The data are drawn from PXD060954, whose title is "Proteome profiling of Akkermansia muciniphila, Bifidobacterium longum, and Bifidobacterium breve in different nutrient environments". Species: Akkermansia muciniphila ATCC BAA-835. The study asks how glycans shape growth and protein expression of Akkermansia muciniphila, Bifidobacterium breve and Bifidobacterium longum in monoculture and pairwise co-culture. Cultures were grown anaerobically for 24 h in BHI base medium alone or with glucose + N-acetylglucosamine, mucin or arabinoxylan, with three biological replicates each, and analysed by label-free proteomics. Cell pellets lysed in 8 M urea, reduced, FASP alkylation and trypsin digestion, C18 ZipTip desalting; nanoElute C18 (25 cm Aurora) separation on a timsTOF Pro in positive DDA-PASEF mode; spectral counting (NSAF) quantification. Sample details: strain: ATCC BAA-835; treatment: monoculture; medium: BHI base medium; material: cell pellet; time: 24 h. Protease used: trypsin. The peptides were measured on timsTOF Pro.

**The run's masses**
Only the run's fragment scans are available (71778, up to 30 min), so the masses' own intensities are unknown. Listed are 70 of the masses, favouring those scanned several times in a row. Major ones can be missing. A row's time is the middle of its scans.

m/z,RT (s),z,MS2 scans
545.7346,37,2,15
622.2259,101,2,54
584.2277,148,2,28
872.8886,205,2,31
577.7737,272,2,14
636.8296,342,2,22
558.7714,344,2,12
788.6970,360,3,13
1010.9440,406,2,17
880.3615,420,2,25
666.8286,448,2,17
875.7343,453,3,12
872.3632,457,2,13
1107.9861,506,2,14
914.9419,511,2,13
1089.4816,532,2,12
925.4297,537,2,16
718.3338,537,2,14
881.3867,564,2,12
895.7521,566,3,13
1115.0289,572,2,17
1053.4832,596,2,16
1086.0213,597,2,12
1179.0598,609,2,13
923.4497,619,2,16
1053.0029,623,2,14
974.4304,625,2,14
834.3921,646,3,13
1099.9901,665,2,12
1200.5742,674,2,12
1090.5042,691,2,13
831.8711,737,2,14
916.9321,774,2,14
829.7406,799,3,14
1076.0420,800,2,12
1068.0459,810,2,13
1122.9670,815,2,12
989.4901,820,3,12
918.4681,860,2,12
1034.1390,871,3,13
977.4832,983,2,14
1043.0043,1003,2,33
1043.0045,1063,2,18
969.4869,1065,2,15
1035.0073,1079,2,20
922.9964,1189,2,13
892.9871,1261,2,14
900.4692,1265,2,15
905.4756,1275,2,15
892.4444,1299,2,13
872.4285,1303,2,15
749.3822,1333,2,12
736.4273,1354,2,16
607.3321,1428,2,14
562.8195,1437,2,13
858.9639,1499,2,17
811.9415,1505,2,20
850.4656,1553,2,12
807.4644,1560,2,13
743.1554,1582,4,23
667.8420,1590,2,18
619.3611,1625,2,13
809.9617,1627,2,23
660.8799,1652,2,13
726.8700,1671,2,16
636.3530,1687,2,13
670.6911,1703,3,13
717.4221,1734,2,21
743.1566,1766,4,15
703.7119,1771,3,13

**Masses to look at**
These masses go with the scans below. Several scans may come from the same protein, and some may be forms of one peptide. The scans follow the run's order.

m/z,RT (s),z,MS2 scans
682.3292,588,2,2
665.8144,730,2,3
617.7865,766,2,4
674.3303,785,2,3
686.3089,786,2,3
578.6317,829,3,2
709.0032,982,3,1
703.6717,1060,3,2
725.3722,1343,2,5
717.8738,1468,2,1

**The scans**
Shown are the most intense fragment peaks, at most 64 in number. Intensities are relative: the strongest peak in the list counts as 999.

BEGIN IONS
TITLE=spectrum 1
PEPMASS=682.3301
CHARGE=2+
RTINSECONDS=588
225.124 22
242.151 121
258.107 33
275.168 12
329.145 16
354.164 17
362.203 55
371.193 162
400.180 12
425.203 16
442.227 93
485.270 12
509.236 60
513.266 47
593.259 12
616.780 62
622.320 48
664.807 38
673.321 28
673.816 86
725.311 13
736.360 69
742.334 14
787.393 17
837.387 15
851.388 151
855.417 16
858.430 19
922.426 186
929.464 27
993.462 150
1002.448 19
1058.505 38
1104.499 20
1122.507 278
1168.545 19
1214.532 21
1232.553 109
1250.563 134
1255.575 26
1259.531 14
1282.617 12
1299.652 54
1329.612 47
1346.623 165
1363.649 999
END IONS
Identified fragments: 275.168 is y3; 362.203 is y4; 509.236 is y5; 622.320 is y6; 736.360 is y7; 851.388 is y8; 922.426 is y9; 993.462 is y10; 1122.507 is y11; 1250.563 is y12; 242.151 is b2; 371.193 is b3; 442.227 is b4; 513.266 is b5; 742.334 is b7; 855.417 is b8; 1002.448 is b9; 787.393 is y8-CH4SO; 858.430 is y9-CH4SO; 929.464 is y10-CH4SO; 1058.505 is y11-CH4SO; 1104.499 is y11-H2O; 1232.553 is y12-H2O; 616.780 is y12-H2O²⁺; 225.124 is b2-NH3; 354.164 is b3-NH3; 425.203 is b4-NH3; 725.311 is b7-NH3; 485.270 is a5; 673.321 is precursor-H2O²⁺; 673.816 is precursor-NH3²⁺; 1363.649 is precursor; 258.107 is int QE; 329.145 is int QEA; 400.180 is int QEAA
Peptide call: LQEAADNLM(+15.99)SAGK
Confidence in the match: 99%
Source protein: Fructose-bisphosphate aldolase (Amuc_0721, B2UQ23)

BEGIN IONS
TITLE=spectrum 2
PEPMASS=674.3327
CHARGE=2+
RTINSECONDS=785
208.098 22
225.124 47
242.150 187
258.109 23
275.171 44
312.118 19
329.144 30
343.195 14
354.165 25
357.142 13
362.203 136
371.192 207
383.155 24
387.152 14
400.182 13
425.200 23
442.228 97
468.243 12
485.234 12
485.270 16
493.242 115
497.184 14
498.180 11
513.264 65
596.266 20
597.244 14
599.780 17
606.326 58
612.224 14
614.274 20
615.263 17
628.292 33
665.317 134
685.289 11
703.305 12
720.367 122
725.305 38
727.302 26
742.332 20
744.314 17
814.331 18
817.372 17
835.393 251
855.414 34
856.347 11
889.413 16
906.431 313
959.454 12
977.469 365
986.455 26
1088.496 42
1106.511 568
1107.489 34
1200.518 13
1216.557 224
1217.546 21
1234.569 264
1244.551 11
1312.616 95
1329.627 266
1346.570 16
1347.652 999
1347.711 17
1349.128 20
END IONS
Against scan 1, this peptide measures about 15.99 Da lighter. The peaks in common include that scan's b2, b3, b4, b5, b7, b8, y3 and y4. Moved by the same mass: scan 1's b9 to 986.455, y5 to 493.242, y6 to 606.326, y7 to 720.367, y8 to 835.393.
Identified fragments: 275.171 is y3; 362.203 is y4; 493.242 is y5; 606.326 is y6; 720.367 is y7; 835.393 is y8; 906.431 is y9; 977.469 is y10; 1106.511 is y11; 1234.569 is y12; 242.150 is b2; 371.192 is b3; 442.228 is b4; 513.264 is b5; 628.292 is b6; 742.332 is b7; 855.414 is b8; 986.455 is b9; 889.413 is y9-NH3; 959.454 is y10-H2O; 1088.496 is y11-H2O; 1216.557 is y12-H2O; 1217.546 is y12-NH3; 225.124 is b2-NH3; 354.165 is b3-NH3; 425.200 is b4-NH3; 725.305 is b7-NH3; 343.195 is a3; 485.270 is a5; 1347.652 is precursor; 258.109 is int QE; 329.144 is int QEA; 387.152 is int EAAD; 400.182 is int QEAA
Peptide call: LQEAADNLMSAGK
Confidence in the match: 99%
Source protein: Fructose-bisphosphate aldolase (Amuc_0721, B2UQ23)

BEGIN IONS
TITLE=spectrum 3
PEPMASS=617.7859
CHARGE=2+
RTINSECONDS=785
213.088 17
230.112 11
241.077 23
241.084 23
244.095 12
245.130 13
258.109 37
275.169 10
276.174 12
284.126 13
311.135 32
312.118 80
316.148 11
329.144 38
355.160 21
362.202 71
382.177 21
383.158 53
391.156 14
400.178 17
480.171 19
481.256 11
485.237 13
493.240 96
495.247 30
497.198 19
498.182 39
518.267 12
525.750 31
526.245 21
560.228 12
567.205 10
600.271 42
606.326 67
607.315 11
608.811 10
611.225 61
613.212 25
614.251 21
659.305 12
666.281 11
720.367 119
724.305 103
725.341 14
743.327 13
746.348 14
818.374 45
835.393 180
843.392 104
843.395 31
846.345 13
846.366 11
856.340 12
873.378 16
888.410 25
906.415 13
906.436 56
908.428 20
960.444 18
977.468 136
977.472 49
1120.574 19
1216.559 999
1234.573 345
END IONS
Relative to scan 2, this peptide measures about 113.09 Da lighter. Recurring here: that scan's y3, y4, y5, y6, y7, y8, y9 and y10. Moved by the same mass: scan 2's b5 to 400.178 (b4 here), b9 to 873.378 (b8 here).
Identified fragments: 275.169 is y3; 362.202 is y4; 493.240 is y5; 606.326 is y6; 720.367 is y7; 835.393 is y8; 906.436 is y9; 977.472 is y10; 258.109 is b2; 329.144 is b3; 400.178 is b4; 873.378 is b8; 818.374 is y8-NH3; 888.410 is y9-H2O; 960.444 is y10-NH3; 241.084 is b2-NH3; 311.135 is b3-H2O; 312.118 is b3-NH3; 382.177 is b4-H2O; 383.158 is b4-NH3; 497.198 is b5-H2O; 498.182 is b5-NH3; 856.340 is b8-NH3; 230.112 is a2; 1234.573 is precursor
Peptide call: QEAADNLMSAGK
Confidence in the match: 99%
Source protein: Fructose-bisphosphate aldolase (Amuc_0721, B2UQ23)

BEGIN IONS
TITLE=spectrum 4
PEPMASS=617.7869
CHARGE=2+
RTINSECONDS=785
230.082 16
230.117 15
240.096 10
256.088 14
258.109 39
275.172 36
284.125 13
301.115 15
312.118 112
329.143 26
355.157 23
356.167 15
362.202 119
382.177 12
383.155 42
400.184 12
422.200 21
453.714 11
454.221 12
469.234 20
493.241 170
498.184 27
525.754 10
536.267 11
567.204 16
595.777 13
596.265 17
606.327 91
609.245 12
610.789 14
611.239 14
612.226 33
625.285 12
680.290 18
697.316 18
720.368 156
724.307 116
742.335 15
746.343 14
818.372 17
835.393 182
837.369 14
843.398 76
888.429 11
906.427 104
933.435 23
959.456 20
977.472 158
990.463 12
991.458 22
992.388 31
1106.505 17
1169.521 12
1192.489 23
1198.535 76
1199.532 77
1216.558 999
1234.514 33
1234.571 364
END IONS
The same precursor as scan 3 and at about the same time. The peaks in common include scan 3's y3, y4, y5, y6, y7, y8, y9 and y10.
Identified fragments: 275.172 is y3; 362.202 is y4; 493.241 is y5; 606.327 is y6; 720.368 is y7; 835.393 is y8; 906.427 is y9; 453.714 is y9²⁺; 977.472 is y10; 1106.505 is y11; 258.109 is b2; 329.143 is b3; 400.184 is b4; 742.335 is b7; 818.372 is y8-NH3; 888.429 is y9-H2O; 959.456 is y10-H2O; 240.096 is b2-H2O; 312.118 is b3-NH3; 382.177 is b4-H2O; 383.155 is b4-NH3; 498.184 is b5-NH3; 611.239 is b6-H2O; 612.226 is b6-NH3; 230.117 is a2; 1234.571 is precursor; 301.115 is int ADN
Peptide call: QEAADNLMSAGK
Confidence in the match: 99%
Source protein: Fructose-bisphosphate aldolase (Amuc_0721, B2UQ23)

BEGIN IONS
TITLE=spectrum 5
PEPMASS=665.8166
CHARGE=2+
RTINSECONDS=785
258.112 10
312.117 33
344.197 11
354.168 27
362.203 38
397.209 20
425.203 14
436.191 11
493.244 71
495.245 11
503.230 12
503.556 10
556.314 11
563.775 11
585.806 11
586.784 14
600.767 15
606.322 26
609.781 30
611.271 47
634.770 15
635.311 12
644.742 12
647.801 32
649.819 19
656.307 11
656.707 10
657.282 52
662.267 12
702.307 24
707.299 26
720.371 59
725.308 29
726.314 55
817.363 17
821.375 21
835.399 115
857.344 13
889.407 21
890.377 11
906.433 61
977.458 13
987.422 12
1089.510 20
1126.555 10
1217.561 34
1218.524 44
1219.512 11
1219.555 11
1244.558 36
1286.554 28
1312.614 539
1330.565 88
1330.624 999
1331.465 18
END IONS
Relative to scan 2, the neutral mass is about 17.03 Da lighter. The peaks in common include scan 2's y4, y5, y6, y7, y8 and y9. Moved by the same mass: scan 2's b3 to 354.168, b4 to 425.203, b6 to 611.271, b7 to 725.308, y12 to 1217.561.
Identified fragments: 362.203 is y4; 493.244 is y5; 606.322 is y6; 720.371 is y7; 835.399 is y8; 906.433 is y9; 1217.561 is y12; 354.168 is b3; 425.203 is b4; 611.271 is b6; 725.308 is b7; 344.197 is y4-H2O; 889.407 is y9-NH3; 600.767 is y12-NH3²⁺; 707.299 is b7-H2O; 821.375 is b8-NH3; 397.209 is a4; 1330.624 is precursor; 312.117 is int Q(-17.03)EA
Peptide call: LQ(-17.03)EAADNLMSAGK
Confidence in the match: 70%
Alternative assignments: none of these 30%
Source protein: Fructose-bisphosphate aldolase (Amuc_0721, B2UQ23), if the peptide is right

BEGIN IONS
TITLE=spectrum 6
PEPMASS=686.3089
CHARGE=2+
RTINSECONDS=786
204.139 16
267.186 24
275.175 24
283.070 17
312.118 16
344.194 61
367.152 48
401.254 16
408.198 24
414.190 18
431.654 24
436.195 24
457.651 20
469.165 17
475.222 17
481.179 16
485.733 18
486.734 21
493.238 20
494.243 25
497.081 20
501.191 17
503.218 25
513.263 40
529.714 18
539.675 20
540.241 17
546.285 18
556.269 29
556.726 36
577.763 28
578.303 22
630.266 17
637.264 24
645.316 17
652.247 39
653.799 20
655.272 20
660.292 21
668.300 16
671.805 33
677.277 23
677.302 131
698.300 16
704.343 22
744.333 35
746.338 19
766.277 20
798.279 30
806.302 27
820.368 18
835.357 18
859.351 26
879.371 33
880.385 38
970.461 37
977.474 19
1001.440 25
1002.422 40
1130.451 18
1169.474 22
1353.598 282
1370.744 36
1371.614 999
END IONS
Compared with scan 2, the neutral mass is about 23.95 Da heavier. Recurring here: scan 2's b5, y3 and y5. Moved by the same mass: that scan's b6 to 652.247, b7 to 766.277, b8 to 879.371, y8 to 859.351, y10 to 1001.440.
Identified fragments: 275.175 is y3; 493.238 is y5; 859.351 is y8; 1001.440 is y10; 1130.451 is y11; 513.263 is b5; 652.247 is b6; 766.277 is b7; 879.371 is b8; 344.194 is y4-H2O; 475.222 is y5-H2O; 556.726 is y11-H2O²⁺; 677.302 is precursor-H2O²⁺; 1371.614 is precursor
Peptide call: LQEAADNLMSAGK with an aluminium ion in place of three protons (+23.958 Da); the site is not settled
Confidence in the match: 65%
Alternative assignments: none of these 35%
Source protein: Fructose-bisphosphate aldolase (Amuc_0721, B2UQ23), if the peptide is right

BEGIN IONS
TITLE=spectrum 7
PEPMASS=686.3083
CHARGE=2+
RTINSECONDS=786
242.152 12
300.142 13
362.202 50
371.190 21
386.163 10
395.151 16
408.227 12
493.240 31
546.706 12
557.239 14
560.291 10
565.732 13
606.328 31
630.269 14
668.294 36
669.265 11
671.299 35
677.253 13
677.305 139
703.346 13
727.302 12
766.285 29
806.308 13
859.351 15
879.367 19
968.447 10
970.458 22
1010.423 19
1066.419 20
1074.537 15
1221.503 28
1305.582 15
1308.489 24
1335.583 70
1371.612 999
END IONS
Compared with scan 2, this peptide measures about 23.95 Da heavier. The peaks in common include scan 2's b2, b3, y4, y5 and y6. Shifted by that mass: that scan's b7 to 766.285, b8 to 879.367, b9 to 1010.423, y8 to 859.351.
Identified fragments: 362.202 is y4; 493.240 is y5; 606.328 is y6; 859.351 is y8; 565.732 is y11²⁺; 242.152 is b2; 371.190 is b3; 766.285 is b7; 879.367 is b8; 1010.423 is b9; 703.346 is y7-NH3; 677.305 is precursor-H2O²⁺; 1371.612 is precursor
Peptide call: LQEAADNLMSAGK + an aluminium ion in place of three protons (+23.958 Da) (site open)
Confidence in the match: 90%
Source protein: Fructose-bisphosphate aldolase (Amuc_0721, B2UQ23)

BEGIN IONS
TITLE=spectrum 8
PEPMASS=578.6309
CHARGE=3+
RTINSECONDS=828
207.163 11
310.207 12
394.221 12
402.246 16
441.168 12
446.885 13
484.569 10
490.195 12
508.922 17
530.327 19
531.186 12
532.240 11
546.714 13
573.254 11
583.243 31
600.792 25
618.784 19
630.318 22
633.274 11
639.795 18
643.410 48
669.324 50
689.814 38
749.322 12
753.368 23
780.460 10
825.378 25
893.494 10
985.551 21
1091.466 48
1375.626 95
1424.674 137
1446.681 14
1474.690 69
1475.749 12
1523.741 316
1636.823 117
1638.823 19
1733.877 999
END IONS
Identified fragments: 530.327 is y5; 643.410 is y6; 780.460 is y7; 600.792 is y10²⁺; 669.324 is y11²⁺; 1424.674 is y12; 1523.741 is y13; 1636.823 is y14; 310.207 is b3; 825.378 is b7; 1091.466 is b9; 1375.626 is b12; 1474.690 is b13; 753.368 is y13-H2O²⁺; 1733.877 is precursor
Peptide call: PIVSHMC(+57.02)EHINGVLK
Confidence in the match: 99%
Source protein: Fructose-bisphosphate aldolase (Amuc_0721, B2UQ23)

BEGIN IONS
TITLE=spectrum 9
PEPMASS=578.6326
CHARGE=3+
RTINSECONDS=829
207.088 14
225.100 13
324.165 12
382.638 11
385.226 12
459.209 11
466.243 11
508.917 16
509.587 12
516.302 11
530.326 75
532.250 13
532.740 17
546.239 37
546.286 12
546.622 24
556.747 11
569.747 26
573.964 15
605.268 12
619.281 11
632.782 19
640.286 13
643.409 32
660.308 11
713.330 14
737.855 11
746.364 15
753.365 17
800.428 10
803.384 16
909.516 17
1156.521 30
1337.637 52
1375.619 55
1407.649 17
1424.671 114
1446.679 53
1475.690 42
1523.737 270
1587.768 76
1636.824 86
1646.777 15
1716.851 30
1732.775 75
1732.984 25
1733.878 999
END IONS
Same precursor as scan 8 and at about the same time. Shared peaks include scan 8's b12, y5, y6, y12, y13 and y14.
Identified fragments: 530.326 is y5; 643.409 is y6; 909.516 is y8; 1337.637 is y11; 1424.671 is y12; 1523.737 is y13; 1636.824 is y14; 546.239 is b9²⁺; 1375.619 is b12; 1587.768 is b14; 1407.649 is y12-NH3; 753.365 is y13-H2O²⁺; 324.165 is b6-H2O²⁺; 1733.878 is precursor
Peptide call: PIVSHMC(+57.02)EHINGVLK
Confidence in the match: 99%
Source protein: Fructose-bisphosphate aldolase (Amuc_0721, B2UQ23)

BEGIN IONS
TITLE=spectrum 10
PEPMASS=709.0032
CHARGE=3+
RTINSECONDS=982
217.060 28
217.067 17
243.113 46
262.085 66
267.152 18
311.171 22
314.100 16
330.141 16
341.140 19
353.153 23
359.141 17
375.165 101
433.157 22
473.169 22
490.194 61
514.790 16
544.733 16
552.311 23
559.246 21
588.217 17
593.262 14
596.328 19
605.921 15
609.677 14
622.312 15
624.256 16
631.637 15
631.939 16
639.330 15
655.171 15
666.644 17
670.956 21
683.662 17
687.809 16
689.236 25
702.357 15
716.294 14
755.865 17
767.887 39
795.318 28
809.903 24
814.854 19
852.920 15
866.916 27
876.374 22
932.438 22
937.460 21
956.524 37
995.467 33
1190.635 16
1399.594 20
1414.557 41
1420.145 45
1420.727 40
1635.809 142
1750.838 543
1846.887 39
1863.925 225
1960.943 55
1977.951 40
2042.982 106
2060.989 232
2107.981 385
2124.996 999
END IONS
Identified fragments: 243.113 is y2; 552.311 is y5; 956.524 is y8; 1190.635 is y10; 767.887 is y13²⁺; 1635.809 is y14; 1750.838 is y15; 1863.925 is y16; 1977.951 is y17; 262.085 is b2; 375.165 is b3; 490.194 is b4; 809.903 is y14-NH3²⁺; 866.916 is y15-H2O²⁺; 1846.887 is y16-NH3; 1960.943 is y17-NH3; 311.171 is b3-CH4SO; 473.169 is b4-NH3; 689.236 is b6-NH3; 1399.594 is b12-H2O; 2124.996 is precursor; 433.157 is int DTDT
Peptide call: M(+15.99)NIDTDTQYAFTRPIVSH
Confidence in the match: 99%
Source protein: Fructose-bisphosphate aldolase (Amuc_0721, B2UQ23)

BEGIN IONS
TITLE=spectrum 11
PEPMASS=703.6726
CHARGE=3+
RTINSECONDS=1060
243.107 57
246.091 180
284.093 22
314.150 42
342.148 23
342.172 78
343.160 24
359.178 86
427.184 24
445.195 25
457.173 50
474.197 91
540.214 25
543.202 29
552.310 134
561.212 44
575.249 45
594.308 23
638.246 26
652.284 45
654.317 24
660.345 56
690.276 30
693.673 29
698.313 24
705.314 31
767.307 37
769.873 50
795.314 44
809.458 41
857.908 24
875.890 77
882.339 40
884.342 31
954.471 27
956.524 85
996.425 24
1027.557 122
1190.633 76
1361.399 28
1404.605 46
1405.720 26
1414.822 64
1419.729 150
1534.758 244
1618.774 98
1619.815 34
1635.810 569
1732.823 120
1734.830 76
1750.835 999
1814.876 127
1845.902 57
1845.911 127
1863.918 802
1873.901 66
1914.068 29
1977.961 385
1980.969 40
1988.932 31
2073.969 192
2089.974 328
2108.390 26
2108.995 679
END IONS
Compared with scan 10, this peptide measures about 15.99 Da lighter. Recurring here: that scan's y2, y5, y8, y10, y14, y15, y16 and y17. Moved by the same mass: that scan's b2 to 246.091, b3 to 359.178, b4 to 474.197.
Identified fragments: 243.107 is y2; 342.172 is y3; 552.310 is y5; 809.458 is y7; 956.524 is y8; 1027.557 is y9; 1190.633 is y10; 1419.729 is y12; 1534.758 is y13; 1635.810 is y14; 1750.835 is y15; 1863.918 is y16; 1977.961 is y17; 246.091 is b2; 359.178 is b3; 474.197 is b4; 575.249 is b5; 690.276 is b6; 1618.774 is y14-NH3; 1732.823 is y15-H2O; 1845.911 is y16-H2O; 342.148 is b3-NH3; 457.173 is b4-NH3; 2108.995 is precursor; 343.160 is int NID; 445.195 is int IDTD
Peptide call: MNIDTDTQYAFTRPIVSH
Confidence in the match: 99%
Source protein: Fructose-bisphosphate aldolase (Amuc_0721, B2UQ23)

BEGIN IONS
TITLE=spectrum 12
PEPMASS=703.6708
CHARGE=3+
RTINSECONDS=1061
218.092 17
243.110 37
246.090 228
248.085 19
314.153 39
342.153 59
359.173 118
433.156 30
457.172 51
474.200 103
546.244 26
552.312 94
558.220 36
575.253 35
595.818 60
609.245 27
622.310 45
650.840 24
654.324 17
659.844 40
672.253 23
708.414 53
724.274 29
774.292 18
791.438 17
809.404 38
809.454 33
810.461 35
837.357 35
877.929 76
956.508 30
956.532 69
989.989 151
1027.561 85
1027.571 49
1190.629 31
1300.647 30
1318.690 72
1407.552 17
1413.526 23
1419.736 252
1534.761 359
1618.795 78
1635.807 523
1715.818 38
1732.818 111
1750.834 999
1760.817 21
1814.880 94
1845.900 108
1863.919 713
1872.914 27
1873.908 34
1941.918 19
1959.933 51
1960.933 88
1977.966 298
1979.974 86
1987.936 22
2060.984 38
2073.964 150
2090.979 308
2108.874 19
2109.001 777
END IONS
The same precursor as scan 11 and at about the same time. Shared peaks include that scan's y9, y10, y12, y13, y14, y15, y16 and y17.
Identified fragments: 243.110 is y2; 552.312 is y5; 708.414 is y6; 809.454 is y7; 956.532 is y8; 1027.571 is y9; 1190.629 is y10; 595.818 is y10²⁺; 1318.690 is y11; 659.844 is y11²⁺; 1419.736 is y12; 1534.761 is y13; 1635.807 is y14; 1750.834 is y15; 1863.919 is y16; 1977.966 is y17; 246.090 is b2; 359.173 is b3; 474.200 is b4; 575.253 is b5; 650.840 is y11-H2O²⁺; 1618.795 is y14-NH3; 809.404 is y14-H2O²⁺; 1732.818 is y15-H2O; 1845.900 is y16-H2O; 1959.933 is y17-H2O; 1960.933 is y17-NH3; 457.172 is b4-NH3; 558.220 is b5-NH3; 774.292 is b7-NH3; 2109.001 is precursor; 433.156 is int DTDT
Peptide call: MNIDTDTQYAFTRPIVSH
Confidence in the match: 99%
Source protein: Fructose-bisphosphate aldolase (Amuc_0721, B2UQ23)

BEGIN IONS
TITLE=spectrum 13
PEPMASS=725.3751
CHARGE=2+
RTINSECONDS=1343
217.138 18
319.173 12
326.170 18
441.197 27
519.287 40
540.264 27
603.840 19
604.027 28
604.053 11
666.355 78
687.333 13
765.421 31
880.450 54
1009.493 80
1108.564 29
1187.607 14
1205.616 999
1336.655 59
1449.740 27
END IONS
Identified fragments: none made
Peptide call: no reliable match

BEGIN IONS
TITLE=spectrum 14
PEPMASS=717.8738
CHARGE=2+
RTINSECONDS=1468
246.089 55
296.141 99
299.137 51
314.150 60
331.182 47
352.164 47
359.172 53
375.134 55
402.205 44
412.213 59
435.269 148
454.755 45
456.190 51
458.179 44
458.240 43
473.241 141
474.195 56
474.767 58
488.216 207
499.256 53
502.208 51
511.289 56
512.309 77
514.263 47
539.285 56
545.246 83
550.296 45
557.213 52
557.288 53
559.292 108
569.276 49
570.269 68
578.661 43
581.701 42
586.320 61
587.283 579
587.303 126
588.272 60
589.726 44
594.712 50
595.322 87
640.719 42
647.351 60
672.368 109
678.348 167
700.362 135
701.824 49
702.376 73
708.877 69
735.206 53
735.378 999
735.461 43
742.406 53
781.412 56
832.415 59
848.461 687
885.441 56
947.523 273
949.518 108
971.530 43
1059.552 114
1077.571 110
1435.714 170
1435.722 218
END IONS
Identified fragments: 435.269 is y3; 550.296 is y4; 678.348 is y5; 735.378 is y6; 848.461 is y7; 947.523 is y8; 595.322 is y10²⁺; 246.089 is b3; 359.172 is b4; 488.216 is b5; 587.283 is b6; 700.362 is b7; 885.441 is b9; 1059.552 is y9-NH3; 586.320 is y10-H2O²⁺; 569.276 is b6-H2O; 559.292 is a6; 672.368 is a7; 708.877 is precursor-H2O²⁺; 473.241 is int MLEV
Peptide call: GGMLEVLGQDFIR
Confidence in the match: 99%
Source protein: Binding-protein-dependent transport systems inner membrane component (Amuc_0144, B2ULU4)

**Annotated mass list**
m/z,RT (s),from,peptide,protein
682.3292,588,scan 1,LQEAADNLM(+15.99)SAGK,Fructose-bisphosphate aldolase (B2UQ23)
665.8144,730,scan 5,LQ(-17.03)EAADNLMSAGK (uncertain),"Fructose-bisphosphate aldolase (B2UQ23), if the peptide is right"
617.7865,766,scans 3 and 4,QEAADNLMSAGK,Fructose-bisphosphate aldolase (B2UQ23)
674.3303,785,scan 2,LQEAADNLMSAGK,Fructose-bisphosphate aldolase (B2UQ23)
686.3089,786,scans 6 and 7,LQEAADNLMSAGK with an aluminium ion in place of three protons (+23.958 Da); the site is not settled,Fructose-bisphosphate aldolase (B2UQ23)
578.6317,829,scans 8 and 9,PIVSHMC(+57.02)EHINGVLK,Fructose-bisphosphate aldolase (B2UQ23)
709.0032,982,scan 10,M(+15.99)NIDTDTQYAFTRPIVSH,Fructose-bisphosphate aldolase (B2UQ23)
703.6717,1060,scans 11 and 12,MNIDTDTQYAFTRPIVSH,Fructose-bisphosphate aldolase (B2UQ23)
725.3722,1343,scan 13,not assigned,-
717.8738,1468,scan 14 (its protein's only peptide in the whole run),GGMLEVLGQDFIR,Binding-protein-dependent transport systems inner membrane component (B2ULU4) (rests on one peptide)

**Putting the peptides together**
- Scans 1, 2, 3, 4, 7, 8, 9, 10, 11 and 12: 4 peptides of Fructose-bisphosphate aldolase (Amuc_0721, B2UQ23). These scans cover residues 270-297 and 325-337 of its 343 residues. Scans 5 and 6 may belong here too.